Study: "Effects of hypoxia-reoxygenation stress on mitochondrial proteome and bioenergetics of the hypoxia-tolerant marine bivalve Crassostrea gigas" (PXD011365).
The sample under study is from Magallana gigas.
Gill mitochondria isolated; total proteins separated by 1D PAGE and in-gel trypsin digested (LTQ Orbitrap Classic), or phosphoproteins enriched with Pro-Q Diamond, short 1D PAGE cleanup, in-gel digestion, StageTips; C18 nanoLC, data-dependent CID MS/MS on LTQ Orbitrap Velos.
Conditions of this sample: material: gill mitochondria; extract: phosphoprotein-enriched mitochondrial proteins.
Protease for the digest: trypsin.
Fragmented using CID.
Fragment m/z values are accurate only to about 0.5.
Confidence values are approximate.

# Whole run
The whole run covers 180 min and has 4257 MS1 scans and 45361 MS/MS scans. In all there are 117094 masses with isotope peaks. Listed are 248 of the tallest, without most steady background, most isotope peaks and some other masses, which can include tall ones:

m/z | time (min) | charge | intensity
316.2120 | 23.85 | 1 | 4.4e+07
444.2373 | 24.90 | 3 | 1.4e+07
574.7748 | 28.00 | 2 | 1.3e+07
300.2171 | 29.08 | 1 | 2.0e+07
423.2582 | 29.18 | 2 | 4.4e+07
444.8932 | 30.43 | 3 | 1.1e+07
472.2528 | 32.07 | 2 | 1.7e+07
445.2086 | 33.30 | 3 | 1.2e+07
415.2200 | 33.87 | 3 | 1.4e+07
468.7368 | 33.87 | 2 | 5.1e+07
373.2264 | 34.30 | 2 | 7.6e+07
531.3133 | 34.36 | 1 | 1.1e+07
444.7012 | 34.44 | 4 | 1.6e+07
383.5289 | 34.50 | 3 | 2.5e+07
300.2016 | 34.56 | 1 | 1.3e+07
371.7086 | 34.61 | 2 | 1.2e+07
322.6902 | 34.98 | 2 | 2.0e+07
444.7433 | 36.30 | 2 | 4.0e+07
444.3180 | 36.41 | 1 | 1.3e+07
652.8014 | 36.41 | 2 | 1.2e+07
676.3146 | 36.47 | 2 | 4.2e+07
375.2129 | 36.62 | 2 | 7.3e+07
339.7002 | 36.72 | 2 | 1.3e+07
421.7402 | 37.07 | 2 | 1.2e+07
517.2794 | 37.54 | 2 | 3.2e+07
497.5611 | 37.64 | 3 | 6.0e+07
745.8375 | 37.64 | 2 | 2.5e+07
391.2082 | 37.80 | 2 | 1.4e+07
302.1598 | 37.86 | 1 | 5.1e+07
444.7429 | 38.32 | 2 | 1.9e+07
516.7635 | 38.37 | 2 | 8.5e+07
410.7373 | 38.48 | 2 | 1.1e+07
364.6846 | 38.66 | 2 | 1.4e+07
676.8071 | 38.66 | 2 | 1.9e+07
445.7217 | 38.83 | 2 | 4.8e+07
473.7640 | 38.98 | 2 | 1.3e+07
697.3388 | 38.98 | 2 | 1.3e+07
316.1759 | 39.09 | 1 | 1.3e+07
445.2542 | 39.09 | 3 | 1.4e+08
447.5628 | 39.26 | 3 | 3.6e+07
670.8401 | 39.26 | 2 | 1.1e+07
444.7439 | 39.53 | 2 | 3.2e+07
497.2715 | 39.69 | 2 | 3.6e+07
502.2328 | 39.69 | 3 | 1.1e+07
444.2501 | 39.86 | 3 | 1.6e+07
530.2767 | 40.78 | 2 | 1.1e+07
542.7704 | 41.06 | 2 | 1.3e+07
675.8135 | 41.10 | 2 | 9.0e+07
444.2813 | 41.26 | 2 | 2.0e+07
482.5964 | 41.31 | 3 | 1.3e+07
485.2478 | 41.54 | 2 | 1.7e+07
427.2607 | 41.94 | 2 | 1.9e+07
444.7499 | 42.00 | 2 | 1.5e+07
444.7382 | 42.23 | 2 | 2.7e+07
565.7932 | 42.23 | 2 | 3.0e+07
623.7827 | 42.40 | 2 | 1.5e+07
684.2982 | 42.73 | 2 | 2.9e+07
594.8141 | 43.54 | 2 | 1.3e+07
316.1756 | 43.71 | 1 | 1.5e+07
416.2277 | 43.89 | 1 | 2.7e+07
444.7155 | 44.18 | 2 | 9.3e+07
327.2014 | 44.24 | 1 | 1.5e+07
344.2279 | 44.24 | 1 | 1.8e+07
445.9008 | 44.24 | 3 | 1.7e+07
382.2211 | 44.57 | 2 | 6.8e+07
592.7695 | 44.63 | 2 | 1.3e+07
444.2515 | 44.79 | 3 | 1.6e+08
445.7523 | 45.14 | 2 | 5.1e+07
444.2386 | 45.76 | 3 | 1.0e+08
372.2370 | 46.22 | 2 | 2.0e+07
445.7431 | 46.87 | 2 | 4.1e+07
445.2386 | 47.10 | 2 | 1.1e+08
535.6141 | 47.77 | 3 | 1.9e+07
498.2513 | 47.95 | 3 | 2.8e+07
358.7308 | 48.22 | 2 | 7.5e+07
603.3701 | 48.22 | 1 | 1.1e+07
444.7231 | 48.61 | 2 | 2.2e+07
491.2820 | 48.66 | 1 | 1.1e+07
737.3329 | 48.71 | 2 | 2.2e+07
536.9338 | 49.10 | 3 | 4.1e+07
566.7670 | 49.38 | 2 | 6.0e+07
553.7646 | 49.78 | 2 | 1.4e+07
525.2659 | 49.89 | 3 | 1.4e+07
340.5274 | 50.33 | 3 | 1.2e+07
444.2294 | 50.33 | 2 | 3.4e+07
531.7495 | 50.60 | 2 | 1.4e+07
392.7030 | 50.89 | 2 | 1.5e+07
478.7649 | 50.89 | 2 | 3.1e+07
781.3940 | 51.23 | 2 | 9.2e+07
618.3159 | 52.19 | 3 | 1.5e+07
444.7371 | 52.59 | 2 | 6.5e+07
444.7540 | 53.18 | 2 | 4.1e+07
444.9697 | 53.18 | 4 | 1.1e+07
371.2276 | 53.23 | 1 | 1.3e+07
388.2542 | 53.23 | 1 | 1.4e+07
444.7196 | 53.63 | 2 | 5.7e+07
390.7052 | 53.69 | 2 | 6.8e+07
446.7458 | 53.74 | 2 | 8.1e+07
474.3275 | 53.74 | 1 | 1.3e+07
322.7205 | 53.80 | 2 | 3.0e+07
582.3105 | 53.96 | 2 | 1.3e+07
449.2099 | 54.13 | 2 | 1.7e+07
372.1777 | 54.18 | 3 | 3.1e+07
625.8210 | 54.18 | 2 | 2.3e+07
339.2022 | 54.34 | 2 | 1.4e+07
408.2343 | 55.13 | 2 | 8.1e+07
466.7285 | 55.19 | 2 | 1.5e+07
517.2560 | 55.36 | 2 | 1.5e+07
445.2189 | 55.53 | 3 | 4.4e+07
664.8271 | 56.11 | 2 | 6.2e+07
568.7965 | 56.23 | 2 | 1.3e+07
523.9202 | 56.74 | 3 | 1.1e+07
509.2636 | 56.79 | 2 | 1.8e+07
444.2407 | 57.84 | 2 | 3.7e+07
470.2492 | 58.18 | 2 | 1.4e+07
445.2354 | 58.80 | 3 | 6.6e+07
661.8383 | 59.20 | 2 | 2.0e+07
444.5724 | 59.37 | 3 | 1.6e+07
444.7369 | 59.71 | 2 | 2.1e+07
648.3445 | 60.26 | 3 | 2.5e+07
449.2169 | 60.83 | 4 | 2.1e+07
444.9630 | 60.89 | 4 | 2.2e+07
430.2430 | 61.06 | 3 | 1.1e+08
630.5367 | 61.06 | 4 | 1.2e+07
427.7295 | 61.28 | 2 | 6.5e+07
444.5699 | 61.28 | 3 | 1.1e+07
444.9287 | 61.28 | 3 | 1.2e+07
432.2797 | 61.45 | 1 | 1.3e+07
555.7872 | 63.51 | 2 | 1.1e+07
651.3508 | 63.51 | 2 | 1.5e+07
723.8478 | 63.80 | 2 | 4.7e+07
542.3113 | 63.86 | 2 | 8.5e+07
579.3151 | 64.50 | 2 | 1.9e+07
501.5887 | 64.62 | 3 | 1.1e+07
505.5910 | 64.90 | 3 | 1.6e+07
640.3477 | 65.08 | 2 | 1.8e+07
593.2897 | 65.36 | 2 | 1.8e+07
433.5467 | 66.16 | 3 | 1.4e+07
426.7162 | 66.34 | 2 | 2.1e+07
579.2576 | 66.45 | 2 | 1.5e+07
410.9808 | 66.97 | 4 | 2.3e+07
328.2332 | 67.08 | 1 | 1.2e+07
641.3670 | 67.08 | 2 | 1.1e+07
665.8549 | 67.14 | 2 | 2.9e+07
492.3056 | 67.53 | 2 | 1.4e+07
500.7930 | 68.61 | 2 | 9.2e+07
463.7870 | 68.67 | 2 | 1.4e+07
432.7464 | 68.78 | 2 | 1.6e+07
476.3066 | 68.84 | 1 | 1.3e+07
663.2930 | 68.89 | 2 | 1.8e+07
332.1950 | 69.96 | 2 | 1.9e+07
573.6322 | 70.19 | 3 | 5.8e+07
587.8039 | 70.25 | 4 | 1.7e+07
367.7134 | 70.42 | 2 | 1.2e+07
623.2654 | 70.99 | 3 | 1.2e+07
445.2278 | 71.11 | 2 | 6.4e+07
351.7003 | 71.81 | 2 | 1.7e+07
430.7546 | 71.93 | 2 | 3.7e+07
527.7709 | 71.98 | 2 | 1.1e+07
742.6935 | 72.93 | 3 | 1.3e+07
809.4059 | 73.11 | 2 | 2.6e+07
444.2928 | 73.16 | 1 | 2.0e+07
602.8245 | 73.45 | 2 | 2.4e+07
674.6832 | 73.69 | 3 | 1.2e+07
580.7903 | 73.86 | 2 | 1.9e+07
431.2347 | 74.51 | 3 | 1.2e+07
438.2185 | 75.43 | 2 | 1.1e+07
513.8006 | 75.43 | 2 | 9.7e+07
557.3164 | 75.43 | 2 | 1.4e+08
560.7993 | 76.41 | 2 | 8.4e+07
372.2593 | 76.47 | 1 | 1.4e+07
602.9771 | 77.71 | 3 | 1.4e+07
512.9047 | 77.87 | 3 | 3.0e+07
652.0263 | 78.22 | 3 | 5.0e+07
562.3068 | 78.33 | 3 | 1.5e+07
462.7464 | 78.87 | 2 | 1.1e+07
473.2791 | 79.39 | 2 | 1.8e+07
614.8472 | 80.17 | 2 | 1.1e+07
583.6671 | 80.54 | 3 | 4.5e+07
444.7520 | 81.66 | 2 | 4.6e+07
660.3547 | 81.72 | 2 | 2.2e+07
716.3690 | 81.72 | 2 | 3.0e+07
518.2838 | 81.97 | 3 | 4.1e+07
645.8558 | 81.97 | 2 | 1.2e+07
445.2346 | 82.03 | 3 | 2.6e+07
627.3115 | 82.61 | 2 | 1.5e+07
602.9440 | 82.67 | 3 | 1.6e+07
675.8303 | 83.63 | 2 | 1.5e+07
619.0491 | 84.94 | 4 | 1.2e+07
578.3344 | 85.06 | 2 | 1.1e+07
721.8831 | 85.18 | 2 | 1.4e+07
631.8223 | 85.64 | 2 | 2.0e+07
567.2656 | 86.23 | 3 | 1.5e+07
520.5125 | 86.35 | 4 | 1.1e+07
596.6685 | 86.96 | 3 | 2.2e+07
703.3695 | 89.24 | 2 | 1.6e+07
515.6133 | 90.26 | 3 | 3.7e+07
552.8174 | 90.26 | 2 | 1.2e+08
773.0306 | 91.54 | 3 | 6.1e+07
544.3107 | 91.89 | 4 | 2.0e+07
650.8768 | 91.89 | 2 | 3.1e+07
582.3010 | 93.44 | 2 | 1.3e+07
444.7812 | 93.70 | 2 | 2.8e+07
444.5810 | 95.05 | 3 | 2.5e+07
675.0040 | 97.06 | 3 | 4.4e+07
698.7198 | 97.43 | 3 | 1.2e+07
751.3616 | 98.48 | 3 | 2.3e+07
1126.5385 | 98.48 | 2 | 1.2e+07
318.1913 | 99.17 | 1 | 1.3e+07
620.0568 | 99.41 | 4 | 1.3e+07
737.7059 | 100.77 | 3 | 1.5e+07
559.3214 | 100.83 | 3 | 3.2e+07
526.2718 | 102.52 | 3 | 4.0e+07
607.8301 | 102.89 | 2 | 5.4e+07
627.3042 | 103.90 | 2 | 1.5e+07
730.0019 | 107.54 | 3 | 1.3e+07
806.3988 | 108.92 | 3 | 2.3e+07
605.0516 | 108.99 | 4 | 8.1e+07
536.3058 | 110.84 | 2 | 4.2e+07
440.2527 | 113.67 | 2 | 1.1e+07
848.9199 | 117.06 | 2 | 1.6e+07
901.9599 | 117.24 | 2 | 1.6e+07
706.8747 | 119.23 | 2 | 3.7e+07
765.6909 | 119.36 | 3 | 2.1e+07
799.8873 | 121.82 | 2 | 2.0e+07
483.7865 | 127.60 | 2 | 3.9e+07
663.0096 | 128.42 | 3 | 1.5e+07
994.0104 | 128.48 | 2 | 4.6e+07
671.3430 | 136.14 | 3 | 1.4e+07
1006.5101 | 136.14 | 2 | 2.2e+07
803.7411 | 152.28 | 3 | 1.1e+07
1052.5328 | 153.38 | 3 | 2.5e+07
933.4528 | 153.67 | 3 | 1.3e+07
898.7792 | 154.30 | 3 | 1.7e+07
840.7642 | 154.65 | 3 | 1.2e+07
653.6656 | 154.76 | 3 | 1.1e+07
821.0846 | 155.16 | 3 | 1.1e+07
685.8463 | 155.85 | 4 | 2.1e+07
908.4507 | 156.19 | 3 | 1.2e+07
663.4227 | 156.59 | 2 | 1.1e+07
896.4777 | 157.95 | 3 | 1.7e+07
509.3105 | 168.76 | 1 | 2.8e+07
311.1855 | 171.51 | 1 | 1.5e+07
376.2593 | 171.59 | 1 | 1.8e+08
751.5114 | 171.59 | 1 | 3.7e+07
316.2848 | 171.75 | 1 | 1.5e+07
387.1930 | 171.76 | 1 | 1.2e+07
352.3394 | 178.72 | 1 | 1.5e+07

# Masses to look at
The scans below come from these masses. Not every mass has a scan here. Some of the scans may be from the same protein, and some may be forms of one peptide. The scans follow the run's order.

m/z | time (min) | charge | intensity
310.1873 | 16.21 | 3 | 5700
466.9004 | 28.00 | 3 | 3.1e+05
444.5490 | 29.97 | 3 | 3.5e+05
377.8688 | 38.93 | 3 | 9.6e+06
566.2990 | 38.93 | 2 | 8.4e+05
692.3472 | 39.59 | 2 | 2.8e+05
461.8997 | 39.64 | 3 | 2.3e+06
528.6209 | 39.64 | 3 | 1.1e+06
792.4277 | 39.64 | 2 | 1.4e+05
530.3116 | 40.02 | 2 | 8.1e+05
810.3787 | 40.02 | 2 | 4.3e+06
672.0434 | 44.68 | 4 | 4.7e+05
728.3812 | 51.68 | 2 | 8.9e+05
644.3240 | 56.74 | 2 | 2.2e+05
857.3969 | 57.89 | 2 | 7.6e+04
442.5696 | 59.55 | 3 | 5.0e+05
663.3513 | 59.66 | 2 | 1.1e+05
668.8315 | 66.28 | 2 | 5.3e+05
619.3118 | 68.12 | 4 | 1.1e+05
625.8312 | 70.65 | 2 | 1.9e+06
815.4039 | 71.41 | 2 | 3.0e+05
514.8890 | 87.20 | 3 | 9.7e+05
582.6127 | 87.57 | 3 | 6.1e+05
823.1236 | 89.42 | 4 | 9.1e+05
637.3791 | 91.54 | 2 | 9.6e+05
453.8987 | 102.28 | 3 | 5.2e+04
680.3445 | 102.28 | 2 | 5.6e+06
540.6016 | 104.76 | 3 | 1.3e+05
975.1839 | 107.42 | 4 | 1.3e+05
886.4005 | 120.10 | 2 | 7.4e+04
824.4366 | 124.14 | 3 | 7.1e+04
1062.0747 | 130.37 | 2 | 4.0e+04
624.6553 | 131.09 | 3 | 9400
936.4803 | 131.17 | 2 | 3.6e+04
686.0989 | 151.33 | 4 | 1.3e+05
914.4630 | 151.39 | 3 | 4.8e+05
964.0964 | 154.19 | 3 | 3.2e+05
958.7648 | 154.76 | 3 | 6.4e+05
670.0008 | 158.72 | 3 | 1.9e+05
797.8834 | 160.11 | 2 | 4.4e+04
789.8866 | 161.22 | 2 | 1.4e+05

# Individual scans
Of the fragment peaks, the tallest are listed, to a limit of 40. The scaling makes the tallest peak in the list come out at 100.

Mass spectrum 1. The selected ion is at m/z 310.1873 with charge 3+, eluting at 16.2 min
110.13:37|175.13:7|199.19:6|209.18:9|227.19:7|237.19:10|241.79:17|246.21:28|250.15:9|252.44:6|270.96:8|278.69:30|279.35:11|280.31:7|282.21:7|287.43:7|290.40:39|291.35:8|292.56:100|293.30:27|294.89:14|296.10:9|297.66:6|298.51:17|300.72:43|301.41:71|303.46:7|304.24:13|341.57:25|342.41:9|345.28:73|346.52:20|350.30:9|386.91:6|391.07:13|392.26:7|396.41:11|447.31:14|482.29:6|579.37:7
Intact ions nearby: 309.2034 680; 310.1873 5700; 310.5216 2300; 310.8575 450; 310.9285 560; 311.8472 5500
Peptide: HVLPHVAR 99%
Annotated peaks:
mz,ion
175.13,y1
246.21,y2
345.28,y3
482.29,y4
241.79,y4++
579.37,y5
290.40,y5++
396.41,y7++
237.19,b2
350.30,b3
447.31,b4
292.56,b5++
209.18,a2
304.24,precursor-H2O+++
110.13,imm. H

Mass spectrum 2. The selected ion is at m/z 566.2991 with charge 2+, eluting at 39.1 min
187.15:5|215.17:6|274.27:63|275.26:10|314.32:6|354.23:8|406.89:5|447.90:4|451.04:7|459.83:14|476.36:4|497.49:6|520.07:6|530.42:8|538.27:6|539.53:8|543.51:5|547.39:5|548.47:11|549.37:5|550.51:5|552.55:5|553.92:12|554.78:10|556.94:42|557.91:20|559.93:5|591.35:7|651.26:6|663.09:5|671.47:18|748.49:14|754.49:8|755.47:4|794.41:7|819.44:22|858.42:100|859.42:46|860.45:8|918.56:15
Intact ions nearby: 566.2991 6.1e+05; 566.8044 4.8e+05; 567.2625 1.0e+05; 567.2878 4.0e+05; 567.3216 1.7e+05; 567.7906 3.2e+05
Peptide: FGDRVPADVR 95%
Annotated peaks:
mz,ion
274.27,y2
459.83,y4
406.89,y7++
858.42,b8
794.41,y7-H2O
859.42,b8 iso1

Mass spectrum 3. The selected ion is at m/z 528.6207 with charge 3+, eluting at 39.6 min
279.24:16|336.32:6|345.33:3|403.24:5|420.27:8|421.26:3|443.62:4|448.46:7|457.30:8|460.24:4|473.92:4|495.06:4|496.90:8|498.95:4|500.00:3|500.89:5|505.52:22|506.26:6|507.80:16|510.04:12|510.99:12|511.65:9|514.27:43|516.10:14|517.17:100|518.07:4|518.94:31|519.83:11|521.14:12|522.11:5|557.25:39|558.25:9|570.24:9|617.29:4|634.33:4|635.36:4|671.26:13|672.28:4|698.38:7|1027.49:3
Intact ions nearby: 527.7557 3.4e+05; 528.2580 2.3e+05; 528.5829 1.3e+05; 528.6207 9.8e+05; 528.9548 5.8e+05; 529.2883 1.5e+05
Peptide: KLNTLQTNNPDLGR 99%
Annotated peaks:
mz,ion
345.33,y3
460.24,y4
557.25,y5
279.24,y5++
671.26,y6
336.32,y6++
443.62,y8++
507.80,y9++
570.24,b5
698.38,b6
1027.49,b9
514.27,b9++
505.52,b9-H2O++
457.30,b4 or b8++
558.25,y5 iso1
672.28,y6 iso1

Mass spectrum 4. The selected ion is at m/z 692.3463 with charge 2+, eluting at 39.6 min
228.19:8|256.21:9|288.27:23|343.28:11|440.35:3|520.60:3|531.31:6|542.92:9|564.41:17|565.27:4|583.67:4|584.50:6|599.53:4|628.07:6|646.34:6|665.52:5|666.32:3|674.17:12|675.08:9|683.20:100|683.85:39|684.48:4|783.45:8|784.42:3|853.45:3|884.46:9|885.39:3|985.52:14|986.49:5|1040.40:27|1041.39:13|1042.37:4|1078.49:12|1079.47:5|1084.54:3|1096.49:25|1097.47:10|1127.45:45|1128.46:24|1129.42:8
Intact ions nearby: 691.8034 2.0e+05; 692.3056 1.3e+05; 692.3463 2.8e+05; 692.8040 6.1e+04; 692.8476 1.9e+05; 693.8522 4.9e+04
Peptide: EGIVTTHDQDLR 99%
Annotated peaks:
mz,ion
288.27,y2
531.31,y4
646.34,y5
783.45,y6
884.46,y7
985.52,y8
1084.54,y9
542.92,y9++
599.53,y10++
628.07,y11++
853.45,b8
1096.49,b10
1078.49,b10-H2O
683.20,precursor-H2O++
784.42,y6 iso1
885.39,y7 iso1
986.49,y8 iso1
1097.47,b10 iso1

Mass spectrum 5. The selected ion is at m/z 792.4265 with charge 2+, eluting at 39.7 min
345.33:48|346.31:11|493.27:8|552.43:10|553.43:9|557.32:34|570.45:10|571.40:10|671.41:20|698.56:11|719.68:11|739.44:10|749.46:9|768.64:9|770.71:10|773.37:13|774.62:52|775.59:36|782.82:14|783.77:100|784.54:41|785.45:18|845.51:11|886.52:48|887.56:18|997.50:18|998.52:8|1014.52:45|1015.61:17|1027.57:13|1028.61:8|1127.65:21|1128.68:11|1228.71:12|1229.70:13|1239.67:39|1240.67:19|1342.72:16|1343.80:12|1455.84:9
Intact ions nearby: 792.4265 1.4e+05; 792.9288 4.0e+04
The same neutral mass as scan 3, in a different charge state and at about the same time. Recurring here: that scan's b5, b6, b9, y3, y5 and y6.
Peptide: KLNTLQTNNPDLGR 99%
Annotated peaks:
mz,ion
345.33,y3
557.32,y5
671.41,y6
785.45,y7
886.52,y8
1014.52,y9
1127.65,y10
1228.71,y11
1342.72,y12
1455.84,y13
570.45,b5
698.56,b6
1027.57,b9
1239.67,b11
997.50,y9-NH3
719.68,y13-H2O++
552.43,b5-H2O
783.77,precursor-H2O++
887.56,y8 iso1
998.52,y9-NH3 iso1
1015.61,y9 iso1
1028.61,b9 iso1
1128.68,y10 iso1
1240.67,b11 iso1
1343.80,y12 iso1

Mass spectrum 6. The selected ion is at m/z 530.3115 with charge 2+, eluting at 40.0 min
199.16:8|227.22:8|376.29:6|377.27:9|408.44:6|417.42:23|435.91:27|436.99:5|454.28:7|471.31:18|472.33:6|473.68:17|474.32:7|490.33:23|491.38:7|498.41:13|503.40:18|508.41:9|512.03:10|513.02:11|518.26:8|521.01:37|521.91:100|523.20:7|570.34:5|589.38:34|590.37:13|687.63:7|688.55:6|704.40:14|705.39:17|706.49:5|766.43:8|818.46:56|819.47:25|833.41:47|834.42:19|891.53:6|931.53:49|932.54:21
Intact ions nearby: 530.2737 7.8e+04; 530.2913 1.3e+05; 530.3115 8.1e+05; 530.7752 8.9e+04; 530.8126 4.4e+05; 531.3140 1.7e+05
Peptide: KLNDVLTTR 99%
Annotated peaks:
mz,ion
377.27,y3
490.33,y4
589.38,y5
704.40,y6
818.46,y7
931.53,y8
471.31,b4
570.34,b5
454.28,b4-NH3
766.43,b7-H2O
521.01,precursor-H2O++
491.38,y4 iso1
590.37,y5 iso1
819.47,y7 iso1
932.54,y8 iso1

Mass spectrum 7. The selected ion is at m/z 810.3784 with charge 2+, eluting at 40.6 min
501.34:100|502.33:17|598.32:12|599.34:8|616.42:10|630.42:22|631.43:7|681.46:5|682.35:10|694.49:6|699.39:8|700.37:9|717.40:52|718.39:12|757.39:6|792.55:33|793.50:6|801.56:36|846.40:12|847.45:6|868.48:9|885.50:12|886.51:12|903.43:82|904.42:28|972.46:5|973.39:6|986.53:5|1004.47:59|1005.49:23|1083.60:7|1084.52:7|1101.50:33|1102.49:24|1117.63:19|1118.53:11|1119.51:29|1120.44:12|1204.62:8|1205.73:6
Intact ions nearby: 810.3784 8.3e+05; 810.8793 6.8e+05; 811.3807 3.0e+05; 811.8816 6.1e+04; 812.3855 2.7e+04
Peptide: VDNSSLTGESEPQTR 99%
Annotated peaks:
mz,ion
501.34,y4
630.42,y5
846.40,y7
903.43,y8
1004.47,y9
1117.63,y10
1204.62,y11
616.42,b6
1119.51,b11
986.53,y9-H2O
694.49,y13-H2O++
598.32,b6-H2O
757.39,b8-NH3
972.46,b10-H2O
973.39,b10-NH3
1101.50,b11-H2O
699.39,b7-H2O or y6-H2O
700.37,b7-NH3 or y6-NH3
717.40,y6 or b7
885.50,y8-H2O or b9-H2O
801.56,precursor-H2O++
502.33,y4 iso1
631.43,y5 iso1
847.45,y7 iso1
904.42,y8 iso1
1005.49,y9 iso1
1118.53,y10 iso1
1120.44,b11 iso1
1205.73,y11 iso1

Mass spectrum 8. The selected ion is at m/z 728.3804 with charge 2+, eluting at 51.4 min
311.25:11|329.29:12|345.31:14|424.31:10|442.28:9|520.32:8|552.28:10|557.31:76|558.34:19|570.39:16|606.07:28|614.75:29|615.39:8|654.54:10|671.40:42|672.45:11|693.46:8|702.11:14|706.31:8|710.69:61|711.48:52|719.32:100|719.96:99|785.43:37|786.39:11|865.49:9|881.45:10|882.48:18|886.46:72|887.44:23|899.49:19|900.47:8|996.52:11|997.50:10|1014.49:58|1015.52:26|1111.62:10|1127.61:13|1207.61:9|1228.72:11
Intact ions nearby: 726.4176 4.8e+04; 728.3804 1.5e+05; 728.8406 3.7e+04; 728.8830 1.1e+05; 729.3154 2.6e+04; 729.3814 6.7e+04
Compared with scan 5, the neutral mass is about 128.09 Da lighter. Shared peaks include scan 5's y3, y5, y6, y7, y8, y9, y10 and y11. Shifted by that mass: that scan's b5 to 442.28 (b4 here), b6 to 570.39 (b5 here), b9 to 899.49 (b8 here), b11 to 1111.62 (b10 here).
Peptide: LNTLQTNNPDLGR 99%
Annotated peaks:
mz,ion
345.31,y3
557.31,y5
671.40,y6
785.43,y7
886.46,y8
1014.49,y9
1127.61,y10
1228.72,y11
614.75,y11++
329.29,b3
442.28,b4
570.39,b5
899.49,b8
996.52,b9
1111.62,b10
311.25,b3-H2O
424.31,b4-H2O
552.28,b5-H2O
881.45,b8-H2O
882.48,b8-NH3
1207.61,b11-NH3
719.32,precursor-H2O++
558.34,y5 iso1
672.45,y6 iso1
786.39,y7 iso1
887.44,y8 iso1
900.47,b8 iso1
1015.52,y9 iso1

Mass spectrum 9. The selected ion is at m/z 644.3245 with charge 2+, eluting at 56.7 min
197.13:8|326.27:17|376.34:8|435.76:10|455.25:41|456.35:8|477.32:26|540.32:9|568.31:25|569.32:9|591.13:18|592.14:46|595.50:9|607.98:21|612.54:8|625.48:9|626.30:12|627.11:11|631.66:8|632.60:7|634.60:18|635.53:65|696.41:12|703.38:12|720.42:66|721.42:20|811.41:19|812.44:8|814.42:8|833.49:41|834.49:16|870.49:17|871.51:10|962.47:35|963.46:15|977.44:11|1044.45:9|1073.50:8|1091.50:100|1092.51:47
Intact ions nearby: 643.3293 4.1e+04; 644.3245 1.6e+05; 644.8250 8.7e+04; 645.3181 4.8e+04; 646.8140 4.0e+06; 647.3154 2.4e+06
Peptide: PVEEIQDTSAAK 99%
Annotated peaks:
mz,ion
376.34,y4
477.32,y5
592.14,y6
720.42,y7
833.49,y8
962.47,y9
1091.50,y10
197.13,b2
326.27,b3
455.25,b4
568.31,b5
696.41,b6
811.41,b7
703.38,y7-NH3
1073.50,y10-H2O
540.32,a5
635.53,precursor-H2O++
456.35,b4 iso1
569.32,b5 iso1
721.42,y7 iso1
812.44,b7 iso1
834.49,y8 iso1
963.46,y9 iso1
1092.51,y10 iso1

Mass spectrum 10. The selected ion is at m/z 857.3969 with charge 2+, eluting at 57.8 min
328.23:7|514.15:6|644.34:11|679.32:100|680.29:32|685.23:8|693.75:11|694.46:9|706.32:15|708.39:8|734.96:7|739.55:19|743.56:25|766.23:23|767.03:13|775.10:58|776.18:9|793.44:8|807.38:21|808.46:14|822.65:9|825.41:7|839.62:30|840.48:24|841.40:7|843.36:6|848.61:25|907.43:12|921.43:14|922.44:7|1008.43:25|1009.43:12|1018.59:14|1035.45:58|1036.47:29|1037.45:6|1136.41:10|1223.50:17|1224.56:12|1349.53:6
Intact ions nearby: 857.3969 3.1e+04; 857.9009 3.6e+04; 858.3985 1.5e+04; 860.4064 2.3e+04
Peptide: VEVYSQSNKPGC[Carbamidomethyl]QAF 99%
Annotated peaks:
mz,ion
679.32,y6
807.38,y7
921.43,y8
1008.43,y9
1136.41,y10
1223.50,y11
693.75,y12++
743.56,y13++
328.23,b3
706.32,b6
793.44,b7
907.43,b8
1035.45,b9
1349.53,b12
739.55,b13++
775.10,b14++
848.61,precursor-H2O++
680.29,y6 iso1
808.46,y7 iso1
922.44,y8 iso1
1009.43,y9 iso1
1036.47,b9 iso1
1224.56,y11 iso1

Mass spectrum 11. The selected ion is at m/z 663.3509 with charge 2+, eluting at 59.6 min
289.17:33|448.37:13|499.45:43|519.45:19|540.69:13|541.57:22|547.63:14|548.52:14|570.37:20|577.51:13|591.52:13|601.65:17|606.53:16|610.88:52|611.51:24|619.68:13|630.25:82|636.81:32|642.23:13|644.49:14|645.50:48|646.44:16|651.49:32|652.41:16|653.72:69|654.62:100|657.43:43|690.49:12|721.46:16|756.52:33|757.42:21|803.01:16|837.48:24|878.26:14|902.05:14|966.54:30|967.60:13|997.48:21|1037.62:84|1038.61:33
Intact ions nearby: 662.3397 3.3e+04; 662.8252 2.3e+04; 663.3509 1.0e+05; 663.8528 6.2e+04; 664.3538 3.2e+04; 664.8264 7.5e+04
Peptide: SGSKEFLETISK 99%
Annotated peaks:
mz,ion
448.37,y4
577.51,y5
690.49,y6
837.48,y7
966.54,y8
591.52,y10++
878.26,b8
654.62,precursor-H2O++
967.60,y8 iso1

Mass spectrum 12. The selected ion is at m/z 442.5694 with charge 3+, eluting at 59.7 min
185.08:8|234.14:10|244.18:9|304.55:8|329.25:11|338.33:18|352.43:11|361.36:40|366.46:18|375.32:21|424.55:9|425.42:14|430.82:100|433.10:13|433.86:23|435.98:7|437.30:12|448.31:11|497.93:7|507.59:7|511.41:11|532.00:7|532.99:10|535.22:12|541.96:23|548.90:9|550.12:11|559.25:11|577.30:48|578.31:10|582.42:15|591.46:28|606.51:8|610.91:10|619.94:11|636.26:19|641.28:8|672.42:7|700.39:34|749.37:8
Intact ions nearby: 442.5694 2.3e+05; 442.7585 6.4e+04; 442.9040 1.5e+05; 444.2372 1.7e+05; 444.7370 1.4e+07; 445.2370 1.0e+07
Same neutral mass as scan 11, at another charge and at about the same time. The peaks in common include that scan's y4, y5 and y10++.
Peptide: SGSKEFLETISK 99%
Annotated peaks:
mz,ion
234.14,y2
448.31,y4
577.30,y5
591.46,y10++
619.94,y11++
636.26,b6
749.37,b7
375.32,b7++
329.25,y3-H2O
559.25,y5-H2O
672.42,y6-H2O
430.82,b8-H2O++
578.31,y5 iso1

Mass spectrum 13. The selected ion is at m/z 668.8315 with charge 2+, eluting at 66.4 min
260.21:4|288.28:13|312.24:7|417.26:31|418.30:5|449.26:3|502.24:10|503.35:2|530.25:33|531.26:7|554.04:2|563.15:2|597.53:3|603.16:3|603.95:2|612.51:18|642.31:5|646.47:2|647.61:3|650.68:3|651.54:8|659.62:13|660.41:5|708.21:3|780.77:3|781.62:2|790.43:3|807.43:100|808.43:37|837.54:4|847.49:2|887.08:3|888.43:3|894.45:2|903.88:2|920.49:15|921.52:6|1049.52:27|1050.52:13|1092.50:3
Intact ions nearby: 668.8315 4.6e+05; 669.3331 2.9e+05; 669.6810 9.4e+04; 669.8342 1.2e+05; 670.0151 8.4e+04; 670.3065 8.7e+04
Peptide: IC[Propionamide]EIPFNSTNK 90%
Annotated peaks:
mz,ion
449.26,y4
807.43,y7
920.49,y8
1049.52,y9
612.51,y10++
288.28,b2
417.26,b3
530.25,b4
888.43,b7
790.43,y7-NH3
260.21,a2
502.24,a4
659.62,precursor-H2O++
418.30,b3 iso1
531.26,b4 iso1
808.43,y7 iso1
921.52,y8 iso1
1050.52,y9 iso1

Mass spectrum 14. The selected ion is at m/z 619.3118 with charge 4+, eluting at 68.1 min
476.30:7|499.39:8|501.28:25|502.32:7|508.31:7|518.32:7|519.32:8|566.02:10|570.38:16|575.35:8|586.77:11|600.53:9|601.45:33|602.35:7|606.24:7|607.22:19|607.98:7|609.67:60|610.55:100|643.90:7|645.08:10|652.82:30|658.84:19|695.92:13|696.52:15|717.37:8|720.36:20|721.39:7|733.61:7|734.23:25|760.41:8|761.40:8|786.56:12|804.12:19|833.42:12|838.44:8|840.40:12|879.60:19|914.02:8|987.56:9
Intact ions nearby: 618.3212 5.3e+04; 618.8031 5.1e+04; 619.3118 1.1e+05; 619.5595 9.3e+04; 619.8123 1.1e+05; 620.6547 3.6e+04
Peptide: VITAHGFKVDN[Deamidated]SSLTGESEPQTR 20%; else VITAHGFKVDNSSLTGESEPQTR selected as M+1 5%
Annotated peaks (first sequence):
mz,ion
501.28,y4
717.37,y6
786.56,b15++
879.60,b17++
586.77,b17+++
658.84,b19+++
914.02,b18-H2O++
502.32,y4 iso1

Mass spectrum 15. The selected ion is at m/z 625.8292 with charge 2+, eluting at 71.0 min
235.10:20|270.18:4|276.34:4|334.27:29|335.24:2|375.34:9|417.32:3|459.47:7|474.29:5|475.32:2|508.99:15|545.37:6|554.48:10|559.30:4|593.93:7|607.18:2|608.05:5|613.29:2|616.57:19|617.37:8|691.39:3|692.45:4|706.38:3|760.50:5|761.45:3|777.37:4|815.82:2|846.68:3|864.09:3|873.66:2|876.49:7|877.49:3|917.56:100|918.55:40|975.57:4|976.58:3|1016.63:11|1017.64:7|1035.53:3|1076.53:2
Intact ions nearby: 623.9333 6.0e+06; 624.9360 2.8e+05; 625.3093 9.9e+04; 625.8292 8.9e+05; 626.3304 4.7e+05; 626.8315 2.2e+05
Peptide: SM[Oxidation]VPQFAVVTR 99%
Annotated peaks:
mz,ion
276.34,y2
375.34,y3
474.29,y4
545.37,y5
692.45,y6
917.56,y8
459.47,y8++
1016.63,y9
508.99,y9++
235.10,b2
334.27,b3
559.30,b5
706.38,b6
777.37,b7
876.49,b8
975.57,b9
1076.53,b10
760.50,b7-NH3
616.57,precursor-H2O++
761.45,b7-NH3 iso1
877.49,b8 iso1
918.55,y8 iso1
976.58,b9 iso1
1017.64,y9 iso1

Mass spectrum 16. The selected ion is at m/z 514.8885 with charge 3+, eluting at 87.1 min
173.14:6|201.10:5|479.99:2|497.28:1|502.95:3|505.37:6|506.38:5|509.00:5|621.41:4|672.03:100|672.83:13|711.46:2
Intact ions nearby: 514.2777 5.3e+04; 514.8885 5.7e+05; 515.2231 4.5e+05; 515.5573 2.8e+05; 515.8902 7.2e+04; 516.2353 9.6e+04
Peptide: SITDDMHEEFYR 90%
Annotated peaks:
mz,ion
621.41,y9++
672.03,y10++
201.10,b2
173.14,a2
509.00,precursor-H2O+++

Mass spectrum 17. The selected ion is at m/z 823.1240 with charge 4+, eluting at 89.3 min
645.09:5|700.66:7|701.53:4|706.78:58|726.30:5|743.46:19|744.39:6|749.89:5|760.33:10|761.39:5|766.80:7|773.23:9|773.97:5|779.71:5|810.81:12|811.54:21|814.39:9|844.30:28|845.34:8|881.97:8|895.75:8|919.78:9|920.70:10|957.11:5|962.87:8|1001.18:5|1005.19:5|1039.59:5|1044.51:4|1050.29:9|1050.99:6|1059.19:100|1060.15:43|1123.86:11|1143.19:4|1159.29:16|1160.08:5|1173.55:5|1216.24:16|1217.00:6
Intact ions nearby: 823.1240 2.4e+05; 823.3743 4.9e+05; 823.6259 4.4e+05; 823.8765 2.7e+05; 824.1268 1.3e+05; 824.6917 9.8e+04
Peptide: SSDNENIVNAEPTEQEEDYHNIIKDTER 99%
Annotated peaks:
mz,ion
1059.19,y17++
706.78,y17+++
1123.86,y18++
1159.29,y19++
773.23,y19+++
1216.24,y20++
844.30,y21+++
881.97,y22+++
919.78,y23+++
760.33,b7
1044.51,b10
1173.55,b11

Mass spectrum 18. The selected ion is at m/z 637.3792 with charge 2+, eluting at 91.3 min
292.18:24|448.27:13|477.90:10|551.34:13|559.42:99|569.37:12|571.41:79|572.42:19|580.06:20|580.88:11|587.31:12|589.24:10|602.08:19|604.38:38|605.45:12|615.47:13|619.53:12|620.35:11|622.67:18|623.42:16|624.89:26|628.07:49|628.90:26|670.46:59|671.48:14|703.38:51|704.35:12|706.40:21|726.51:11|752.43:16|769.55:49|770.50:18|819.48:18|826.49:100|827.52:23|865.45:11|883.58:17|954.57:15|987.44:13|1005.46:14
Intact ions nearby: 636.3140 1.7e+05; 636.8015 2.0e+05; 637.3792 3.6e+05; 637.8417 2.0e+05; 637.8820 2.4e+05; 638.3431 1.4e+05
Peptide: GVYQGVVPTILK 99%
Annotated peaks:
mz,ion
571.41,y5
670.46,y6
769.55,y7
826.49,y8
954.57,y9
477.90,y9++
559.42,y10++
448.27,b4
604.38,b6
703.38,b7
587.31,b6-NH3
292.18,a3
628.07,precursor-H2O++
572.42,y5 iso1
605.45,b6 iso1
671.48,y6 iso1
704.35,b7 iso1
770.50,y7 iso1
827.52,y8 iso1

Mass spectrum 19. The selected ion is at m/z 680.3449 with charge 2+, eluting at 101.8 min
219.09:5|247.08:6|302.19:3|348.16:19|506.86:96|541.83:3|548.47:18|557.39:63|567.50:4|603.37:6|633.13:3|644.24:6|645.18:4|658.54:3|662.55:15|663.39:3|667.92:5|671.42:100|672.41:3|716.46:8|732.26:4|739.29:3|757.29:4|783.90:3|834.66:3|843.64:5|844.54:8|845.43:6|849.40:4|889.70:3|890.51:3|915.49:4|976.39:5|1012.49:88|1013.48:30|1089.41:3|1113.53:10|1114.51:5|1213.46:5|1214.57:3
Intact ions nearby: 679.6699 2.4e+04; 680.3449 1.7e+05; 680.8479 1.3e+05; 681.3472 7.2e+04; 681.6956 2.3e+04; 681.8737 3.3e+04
Peptide: DMTPAQIDEVLK 99%
Annotated peaks:
mz,ion
603.37,y5
716.46,y6
844.54,y7
915.49,y8
1012.49,y9
506.86,y9++
1113.53,y10
557.39,y10++
247.08,b2
348.16,b3
644.24,b6
757.29,b7
1213.46,b11
548.47,y10-H2O++
739.29,b7-H2O
219.09,a2
671.42,precursor-H2O++
1013.48,y9 iso1
1114.51,y10 iso1
1214.57,b11 iso1

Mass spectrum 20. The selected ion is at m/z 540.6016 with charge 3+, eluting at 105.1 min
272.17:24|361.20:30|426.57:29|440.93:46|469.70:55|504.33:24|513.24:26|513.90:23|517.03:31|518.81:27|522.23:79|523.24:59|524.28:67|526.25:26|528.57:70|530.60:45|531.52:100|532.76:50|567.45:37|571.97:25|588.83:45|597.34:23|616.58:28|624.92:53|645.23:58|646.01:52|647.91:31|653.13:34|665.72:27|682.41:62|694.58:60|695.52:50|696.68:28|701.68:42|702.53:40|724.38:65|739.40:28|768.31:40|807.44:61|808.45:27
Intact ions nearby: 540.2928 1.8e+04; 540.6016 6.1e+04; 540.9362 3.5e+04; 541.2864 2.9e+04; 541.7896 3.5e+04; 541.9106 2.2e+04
Peptide: TAPGELIGLDEYADR 99%
Annotated peaks:
mz,ion
361.20,y3
524.28,y4
653.13,y5
768.31,y6
469.70,y8++
526.25,y9++
724.38,y13++
682.41,b7
739.40,b8
426.57,b9++
665.72,b13++
272.17,y2-H2O

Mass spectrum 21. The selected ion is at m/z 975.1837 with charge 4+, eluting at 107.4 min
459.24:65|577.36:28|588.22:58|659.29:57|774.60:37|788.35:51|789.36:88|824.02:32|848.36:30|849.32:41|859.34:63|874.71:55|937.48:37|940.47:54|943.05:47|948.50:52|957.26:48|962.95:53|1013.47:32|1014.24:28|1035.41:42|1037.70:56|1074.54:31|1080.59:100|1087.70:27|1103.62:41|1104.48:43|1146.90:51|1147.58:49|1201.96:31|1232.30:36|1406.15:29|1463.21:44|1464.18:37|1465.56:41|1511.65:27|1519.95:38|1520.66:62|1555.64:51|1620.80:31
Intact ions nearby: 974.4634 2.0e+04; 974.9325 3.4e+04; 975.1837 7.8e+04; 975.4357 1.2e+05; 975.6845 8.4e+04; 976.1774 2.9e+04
Peptide: VEVYSQSNKPGC[Carbamidomethyl]QAFC[Carbamidomethyl]WTSDGTGSYDIAEAEGVQR selected as M+1 85%
Annotated peaks:
mz,ion
459.24,y4
588.22,y5
659.29,y6
788.35,y7
859.34,y8
1087.70,y10
1035.41,b9
848.36,b15++
1201.96,b21++
1463.21,b26++
1519.95,b27++
1555.64,b28++

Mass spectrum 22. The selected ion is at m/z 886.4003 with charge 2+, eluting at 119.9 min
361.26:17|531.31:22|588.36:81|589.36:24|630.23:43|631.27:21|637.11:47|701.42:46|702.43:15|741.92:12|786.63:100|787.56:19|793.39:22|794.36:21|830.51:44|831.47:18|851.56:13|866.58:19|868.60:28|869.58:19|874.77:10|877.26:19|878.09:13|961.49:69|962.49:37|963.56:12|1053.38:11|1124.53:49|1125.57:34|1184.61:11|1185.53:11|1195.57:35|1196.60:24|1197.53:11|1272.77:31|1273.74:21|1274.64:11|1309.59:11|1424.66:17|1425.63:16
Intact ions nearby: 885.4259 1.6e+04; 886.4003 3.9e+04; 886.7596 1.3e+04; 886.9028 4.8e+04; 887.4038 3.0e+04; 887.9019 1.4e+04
Peptide: EAFN[Deamidated]NAYMELGGLGER 90%; else EAFNN[Deamidated]AYMELGGLGER 5%
Annotated peaks (first sequence):
mz,ion
361.26,y3
531.31,y5
588.36,y6
701.42,y7
830.51,y8
961.49,y9
1124.53,y10
1195.57,y11
1309.59,y12
1424.66,y13
786.63,y14++
1184.61,b10
630.23,b6-H2O
793.39,b7-H2O
1053.38,b9-H2O
877.26,precursor-H2O++
589.36,y6 iso1
702.43,y7 iso1
831.47,y8 iso1
962.49,y9 iso1
1125.57,y10 iso1
1196.60,y11 iso1
1425.63,y13 iso1

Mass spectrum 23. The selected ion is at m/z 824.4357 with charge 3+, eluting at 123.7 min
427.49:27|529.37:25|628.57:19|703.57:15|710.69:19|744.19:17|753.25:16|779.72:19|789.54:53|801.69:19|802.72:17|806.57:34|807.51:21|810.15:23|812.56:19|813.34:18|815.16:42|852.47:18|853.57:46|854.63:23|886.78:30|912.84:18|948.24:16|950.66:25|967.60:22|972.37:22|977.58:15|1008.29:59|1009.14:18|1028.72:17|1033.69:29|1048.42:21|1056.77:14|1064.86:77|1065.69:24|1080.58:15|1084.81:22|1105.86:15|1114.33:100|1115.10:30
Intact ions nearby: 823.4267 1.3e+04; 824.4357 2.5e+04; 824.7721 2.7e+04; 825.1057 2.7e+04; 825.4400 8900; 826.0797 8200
Peptide: IMVLDQGEVKEFDNPQVLLQR 99%
Annotated peaks:
mz,ion
529.37,y4
628.57,y5
853.57,y7
427.49,y7++
967.60,y8
886.78,y15++
950.66,y16++
1008.29,y17++
1064.86,y18++
1114.33,y19++
753.25,b13++
810.15,b14++
1028.72,b18++
744.19,y12++ or b13-H2O++
854.63,y7 iso1

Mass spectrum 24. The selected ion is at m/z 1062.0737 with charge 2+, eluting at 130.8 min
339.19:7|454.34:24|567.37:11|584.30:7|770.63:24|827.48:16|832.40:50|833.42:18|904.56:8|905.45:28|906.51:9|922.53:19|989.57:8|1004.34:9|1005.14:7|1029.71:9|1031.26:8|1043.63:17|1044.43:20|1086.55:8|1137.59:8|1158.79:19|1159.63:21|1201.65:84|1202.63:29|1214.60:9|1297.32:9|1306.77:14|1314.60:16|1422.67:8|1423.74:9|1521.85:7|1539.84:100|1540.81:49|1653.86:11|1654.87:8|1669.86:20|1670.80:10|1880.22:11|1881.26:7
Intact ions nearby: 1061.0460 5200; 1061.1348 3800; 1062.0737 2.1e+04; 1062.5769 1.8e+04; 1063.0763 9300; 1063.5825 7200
Peptide: none found

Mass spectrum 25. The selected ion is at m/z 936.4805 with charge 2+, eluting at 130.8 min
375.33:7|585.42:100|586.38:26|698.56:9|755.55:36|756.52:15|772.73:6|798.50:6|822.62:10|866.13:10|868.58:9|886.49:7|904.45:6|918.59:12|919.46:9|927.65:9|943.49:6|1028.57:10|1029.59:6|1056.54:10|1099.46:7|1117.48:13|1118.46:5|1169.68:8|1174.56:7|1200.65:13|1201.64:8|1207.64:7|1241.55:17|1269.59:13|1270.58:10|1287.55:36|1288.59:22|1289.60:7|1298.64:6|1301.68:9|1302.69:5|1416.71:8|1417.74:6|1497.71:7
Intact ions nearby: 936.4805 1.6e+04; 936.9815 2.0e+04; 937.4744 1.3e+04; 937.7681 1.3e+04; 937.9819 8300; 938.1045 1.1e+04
Peptide: IDVQDTGDC[Carbamidomethyl]LGLPILSR 99%
Annotated peaks:
mz,ion
375.33,y3
585.42,y5
698.56,y6
755.55,y7
868.58,y8
1028.57,y9
1200.65,y11
1301.68,y12
1416.71,y13
822.62,y15++
1117.48,b10
1174.56,b11
1287.55,b12
1497.71,b14
1099.46,b10-H2O
1269.59,b12-H2O
927.65,precursor-H2O++
586.38,y5 iso1
756.52,y7 iso1
1029.59,y9 iso1
1118.46,b10 iso1
1201.64,y11 iso1
1288.59,b12 iso1
1302.69,y12 iso1
1417.74,y13 iso1

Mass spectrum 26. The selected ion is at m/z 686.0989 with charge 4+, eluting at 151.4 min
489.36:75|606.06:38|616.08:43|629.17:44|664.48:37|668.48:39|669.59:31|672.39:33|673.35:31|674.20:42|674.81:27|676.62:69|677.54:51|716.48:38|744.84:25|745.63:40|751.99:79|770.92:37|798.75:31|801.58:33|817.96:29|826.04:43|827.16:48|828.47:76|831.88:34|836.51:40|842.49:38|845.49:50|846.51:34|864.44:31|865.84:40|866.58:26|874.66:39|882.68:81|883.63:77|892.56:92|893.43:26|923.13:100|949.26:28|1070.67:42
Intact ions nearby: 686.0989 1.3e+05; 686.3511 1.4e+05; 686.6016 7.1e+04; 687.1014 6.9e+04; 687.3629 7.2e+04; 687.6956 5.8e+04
Peptide: TFTIQDTGIGMTKEEMIENLGTIAK 90%
Annotated peaks:
mz,ion
489.36,y5
716.48,y7
845.49,y8
674.81,y12++
864.44,b8
827.16,b15++
892.56,b16++
949.26,b17++
1070.67,b19++
817.96,b15-H2O++
846.51,y8 iso1

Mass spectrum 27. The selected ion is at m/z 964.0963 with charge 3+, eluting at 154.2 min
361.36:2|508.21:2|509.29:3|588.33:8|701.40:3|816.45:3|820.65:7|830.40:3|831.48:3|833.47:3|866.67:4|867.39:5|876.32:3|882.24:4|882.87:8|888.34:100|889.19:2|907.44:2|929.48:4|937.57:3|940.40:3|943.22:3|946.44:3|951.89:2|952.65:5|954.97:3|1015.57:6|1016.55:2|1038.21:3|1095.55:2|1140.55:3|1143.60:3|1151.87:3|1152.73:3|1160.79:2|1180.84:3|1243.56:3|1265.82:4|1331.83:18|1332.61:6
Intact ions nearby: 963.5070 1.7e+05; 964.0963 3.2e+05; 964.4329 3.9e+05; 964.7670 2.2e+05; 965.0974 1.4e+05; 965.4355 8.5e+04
Compared with scan 22, this peptide measures about 1118.48 Da heavier. Recurring here: that scan's y3, y6, y7 and y8.
Peptide: EVPMDDNFREAFNNAYM[Oxidation]ELGGLGER 65%; else EVPM[Oxidation]DDNFREAFNNAYMELGGLGER 20%
Annotated peaks (first sequence):
mz,ion
361.36,y3
588.33,y6
701.40,y7
830.40,y8
1140.55,y10
1331.83,y23++
888.34,y23+++
1095.55,b18++
1265.82,b22++

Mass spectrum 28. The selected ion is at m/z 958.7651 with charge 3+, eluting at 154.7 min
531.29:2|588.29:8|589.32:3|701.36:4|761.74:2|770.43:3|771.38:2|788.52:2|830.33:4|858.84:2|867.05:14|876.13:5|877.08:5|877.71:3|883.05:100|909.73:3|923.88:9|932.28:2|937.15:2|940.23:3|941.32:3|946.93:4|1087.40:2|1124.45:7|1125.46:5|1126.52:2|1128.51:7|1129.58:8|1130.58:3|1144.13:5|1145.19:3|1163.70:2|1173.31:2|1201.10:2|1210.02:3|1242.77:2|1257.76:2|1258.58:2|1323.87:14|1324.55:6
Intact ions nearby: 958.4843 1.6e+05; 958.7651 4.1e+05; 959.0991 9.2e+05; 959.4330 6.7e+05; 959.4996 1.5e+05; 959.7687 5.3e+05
Against scan 22, this peptide measures about 1102.49 Da heavier. Recurring here: that scan's y5, y6, y7, y8 and y10.
Peptide: EVPMDDNFREAFNNAYMELGGLGER 90%
Annotated peaks:
mz,ion
531.29,y5
588.29,y6
701.36,y7
830.33,y8
1124.45,y10
1323.87,y23++
883.05,y23+++
876.13,b15++
1144.13,b19++
1257.76,b22++
867.05,b15-H2O++
589.32,y6 iso1
1125.46,y10 iso1

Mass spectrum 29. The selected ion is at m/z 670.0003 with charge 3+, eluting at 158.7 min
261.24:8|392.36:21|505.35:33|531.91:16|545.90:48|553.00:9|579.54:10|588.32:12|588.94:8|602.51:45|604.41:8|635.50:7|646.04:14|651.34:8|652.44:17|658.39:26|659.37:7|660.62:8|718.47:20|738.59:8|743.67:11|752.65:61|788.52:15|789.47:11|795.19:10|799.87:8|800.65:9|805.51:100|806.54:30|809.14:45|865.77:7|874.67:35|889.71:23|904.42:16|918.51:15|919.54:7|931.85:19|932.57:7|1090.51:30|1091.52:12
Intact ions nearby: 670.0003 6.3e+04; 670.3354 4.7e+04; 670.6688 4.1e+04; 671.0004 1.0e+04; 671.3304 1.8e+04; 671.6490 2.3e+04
Peptide: TEAKDLMDWISNVLMNK 99%
Annotated peaks:
mz,ion
261.24,y2
392.36,y3
505.35,y4
604.41,y5
718.47,y6
805.51,y7
918.51,y8
553.00,y9++
889.71,y15++
658.39,b6
904.42,b8
1090.51,b9
545.90,b9++
602.51,b10++
646.04,b11++
752.65,b13++
809.14,b14++
874.67,b15++
931.85,b16++
788.52,y7-NH3
743.67,b13-H2O++
799.87,b14-H2O++
659.37,b6 iso1
806.54,y7 iso1
919.54,y8 iso1
1091.52,b9 iso1

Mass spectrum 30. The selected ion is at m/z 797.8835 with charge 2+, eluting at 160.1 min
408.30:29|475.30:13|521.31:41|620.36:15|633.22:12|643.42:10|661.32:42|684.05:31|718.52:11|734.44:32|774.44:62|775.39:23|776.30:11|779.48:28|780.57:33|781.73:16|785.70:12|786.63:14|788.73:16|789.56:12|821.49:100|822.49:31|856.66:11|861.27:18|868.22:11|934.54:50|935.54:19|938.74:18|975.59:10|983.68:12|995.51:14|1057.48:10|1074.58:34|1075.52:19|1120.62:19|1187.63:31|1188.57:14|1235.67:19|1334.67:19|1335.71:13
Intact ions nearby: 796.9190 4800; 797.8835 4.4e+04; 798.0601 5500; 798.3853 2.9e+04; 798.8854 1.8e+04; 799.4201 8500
Peptide: DLMDWISNVLM[Oxidation]NK 99%
Annotated peaks:
mz,ion
408.30,y3
521.31,y4
620.36,y5
734.44,y6
821.49,y7
934.54,y8
1120.62,y9
1235.67,y10
684.05,y11++
475.30,b4
661.32,b5
774.44,b6
975.59,b8
1074.58,b9
1187.63,b10
1334.67,b11
643.42,b5-H2O
1057.48,b9-NH3
788.73,precursor-H2O++
775.39,b6 iso1
822.49,y7 iso1
935.54,y8 iso1
1075.52,b9 iso1
1188.57,b10 iso1
1335.71,b11 iso1

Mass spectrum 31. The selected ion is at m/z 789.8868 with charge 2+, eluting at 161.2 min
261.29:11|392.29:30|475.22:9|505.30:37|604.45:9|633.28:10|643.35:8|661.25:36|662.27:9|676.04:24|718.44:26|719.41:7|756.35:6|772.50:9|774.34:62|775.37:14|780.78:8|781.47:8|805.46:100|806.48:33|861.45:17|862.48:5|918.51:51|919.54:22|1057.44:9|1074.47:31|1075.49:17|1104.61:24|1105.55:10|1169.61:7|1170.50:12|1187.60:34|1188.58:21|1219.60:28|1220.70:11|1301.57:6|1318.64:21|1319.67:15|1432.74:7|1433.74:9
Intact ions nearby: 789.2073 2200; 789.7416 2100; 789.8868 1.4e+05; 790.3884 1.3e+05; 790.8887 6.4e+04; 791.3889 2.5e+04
Compared with scan 30, this peptide measures about 15.99 Da lighter. Shared peaks include scan 30's b4, b5, b6, b9 and b10. Shifted by that mass: that scan's b11 to 1318.64, y3 to 392.29, y4 to 505.30, y5 to 604.45, y6 to 718.44.
Peptide: DLMDWISNVLMNK 99%
Annotated peaks:
mz,ion
261.29,y2
392.29,y3
505.30,y4
604.45,y5
718.44,y6
805.46,y7
918.51,y8
1104.61,y9
1219.60,y10
676.04,y11++
475.22,b4
661.25,b5
774.34,b6
861.45,b7
1074.47,b9
1187.60,b10
1318.64,b11
1432.74,b12
643.35,b5-H2O
756.35,b6-H2O
1057.44,b9-NH3
1169.61,b10-H2O
1170.50,b10-NH3
1301.57,b11-NH3
633.28,a5
780.78,precursor-H2O++
662.27,b5 iso1
719.41,y6 iso1
775.37,b6 iso1
806.48,y7 iso1
862.48,b7 iso1
919.54,y8 iso1
1075.49,b9 iso1
1105.55,y9 iso1
1188.58,b10 iso1
1220.70,y10 iso1
1319.67,b11 iso1

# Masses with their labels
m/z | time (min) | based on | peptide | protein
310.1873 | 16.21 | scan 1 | HVLPHVAR | Surfeit locus protein 4 (K1PJP7)
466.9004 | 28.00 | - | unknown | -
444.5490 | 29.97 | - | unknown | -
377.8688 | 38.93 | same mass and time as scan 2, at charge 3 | FGDRVPADVR | Sodium/potassium-transporting ATPase subunit alpha (K1R0L4)
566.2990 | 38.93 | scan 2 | FGDRVPADVR | Sodium/potassium-transporting ATPase subunit alpha (K1R0L4)
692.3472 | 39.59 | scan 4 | EGIVTTHDQDLR | Heat shock protein 75 kDa, mitochondrial (A0A8W8L9I4)
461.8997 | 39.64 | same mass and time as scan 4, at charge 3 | EGIVTTHDQDLR | Heat shock protein 75 kDa, mitochondrial (A0A8W8L9I4)
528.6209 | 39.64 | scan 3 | KLNTLQTNNPDLGR | Heat shock protein 75 kDa, mitochondrial (A0A8W8L9I4)
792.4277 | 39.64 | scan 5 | KLNTLQTNNPDLGR | Heat shock protein 75 kDa, mitochondrial (A0A8W8L9I4)
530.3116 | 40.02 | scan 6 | KLNDVLTTR | Heat shock protein 75 kDa, mitochondrial (A0A8W8L9I4)
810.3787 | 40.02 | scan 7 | VDNSSLTGESEPQTR | Sodium/potassium-transporting ATPase subunit alpha (K1R0L4)
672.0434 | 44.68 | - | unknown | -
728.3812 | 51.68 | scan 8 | LNTLQTNNPDLGR | Heat shock protein 75 kDa, mitochondrial (A0A8W8L9I4)
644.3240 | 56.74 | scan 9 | PVEEIQDTSAAK | Sodium/potassium-transporting ATPase subunit alpha (K1R0L4)
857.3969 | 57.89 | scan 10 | VEVYSQSNKPGC[Carbamidomethyl]QAF | Heat shock protein 75 kDa, mitochondrial (A0A8W8L9I4)
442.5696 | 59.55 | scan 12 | SGSKEFLETISK | Heat shock protein 75 kDa, mitochondrial (A0A8W8L9I4)
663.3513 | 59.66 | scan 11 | SGSKEFLETISK | Heat shock protein 75 kDa, mitochondrial (A0A8W8L9I4)
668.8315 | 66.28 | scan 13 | IC[Propionamide]EIPFNSTNK | Sodium/potassium-transporting ATPase subunit alpha (K1R0L4)
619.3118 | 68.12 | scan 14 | VITAHGFKVDN[Deamidated]SSLTGESEPQTR (only a guess) | Sodium/potassium-transporting ATPase subunit alpha (K1R0L4), if the peptide is right
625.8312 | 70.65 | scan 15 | SM[Oxidation]VPQFAVVTR | Sodium/potassium-transporting ATPase subunit alpha (K1R0L4)
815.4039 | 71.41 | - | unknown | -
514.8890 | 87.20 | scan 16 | SITDDMHEEFYR | Heat shock protein 75 kDa, mitochondrial (A0A8W8L9I4)
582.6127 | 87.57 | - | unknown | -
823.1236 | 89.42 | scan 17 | SSDNENIVNAEPTEQEEDYHNIIKDTER | a variant or close relative of Heat shock protein 75 kDa, mitochondrial (A0A8W8L9I4)
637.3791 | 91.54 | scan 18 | GVYQGVVPTILK | Citrate transport protein (A0A8W8JUG6)
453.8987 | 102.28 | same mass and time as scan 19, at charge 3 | DMTPAQIDEVLK | Sodium/potassium-transporting ATPase subunit alpha (K1R0L4)
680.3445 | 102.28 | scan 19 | DMTPAQIDEVLK | Sodium/potassium-transporting ATPase subunit alpha (K1R0L4)
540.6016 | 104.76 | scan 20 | TAPGELIGLDEYADR | a variant or close relative of Heat shock protein 75 kDa, mitochondrial (A0A8W8L9I4)
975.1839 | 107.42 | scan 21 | VEVYSQSNKPGC[Carbamidomethyl]QAFC[Carbamidomethyl]WTSDGTGSYDIAEAEGVQR selected as M+1 | Heat shock protein 75 kDa, mitochondrial (A0A8W8L9I4)
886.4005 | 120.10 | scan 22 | EAFN[Deamidated]NAYMELGGLGER (site uncertain) | Sodium/potassium-transporting ATPase subunit alpha (K1R0L4)
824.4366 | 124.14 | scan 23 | IMVLDQGEVKEFDNPQVLLQR | ABC-type glutathione-S-conjugate transporter (A0A8W8NMJ2)
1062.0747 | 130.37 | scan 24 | unknown | -
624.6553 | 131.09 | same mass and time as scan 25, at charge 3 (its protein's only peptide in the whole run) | IDVQDTGDC[Carbamidomethyl]LGLPILSR | Peptidoglycan recognition protein (K1RK66) (rests on one peptide)
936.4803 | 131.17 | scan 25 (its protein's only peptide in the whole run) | IDVQDTGDC[Carbamidomethyl]LGLPILSR | Peptidoglycan recognition protein (K1RK66) (rests on one peptide)
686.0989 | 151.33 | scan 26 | TFTIQDTGIGMTKEEMIENLGTIAK | Heat shock protein 75 kDa, mitochondrial (A0A8W8L9I4)
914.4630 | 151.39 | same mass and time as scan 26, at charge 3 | TFTIQDTGIGMTKEEMIENLGTIAK | Heat shock protein 75 kDa, mitochondrial (A0A8W8L9I4)
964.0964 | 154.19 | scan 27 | EVPMDDNFREAFNNAYM[Oxidation]ELGGLGER (site uncertain) | Sodium/potassium-transporting ATPase subunit alpha (K1R0L4)
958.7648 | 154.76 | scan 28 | EVPMDDNFREAFNNAYMELGGLGER | Sodium/potassium-transporting ATPase subunit alpha (K1R0L4)
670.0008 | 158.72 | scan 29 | TEAKDLMDWISNVLMNK | Heat shock protein 75 kDa, mitochondrial (A0A8W8L9I4)
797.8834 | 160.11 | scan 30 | DLMDWISNVLM[Oxidation]NK | Heat shock protein 75 kDa, mitochondrial (A0A8W8L9I4)
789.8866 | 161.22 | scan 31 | DLMDWISNVLMNK | Heat shock protein 75 kDa, mitochondrial (A0A8W8L9I4)

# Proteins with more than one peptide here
- Scans 2, 7, 9, 13, 15, 19, 22, 27 and 28: 8 peptides of Sodium/potassium-transporting ATPase subunit alpha (CGI_10005591, K1R0L4, Magallana gigas). These scans cover residues 207-217, 239-248, 257-271, 521-531, 553-577, 677-688 and 699-710 of its 1050 residues. Scan 14 may belong here too.
- Scans 3, 4, 5, 6, 8, 10, 11, 12, 16, 17, 20, 21, 26, 29, 30 and 31: 13 peptides of Heat shock protein 75 kDa, mitochondrial (A0A8W8L9I4, Magallana gigas) or of its close relatives.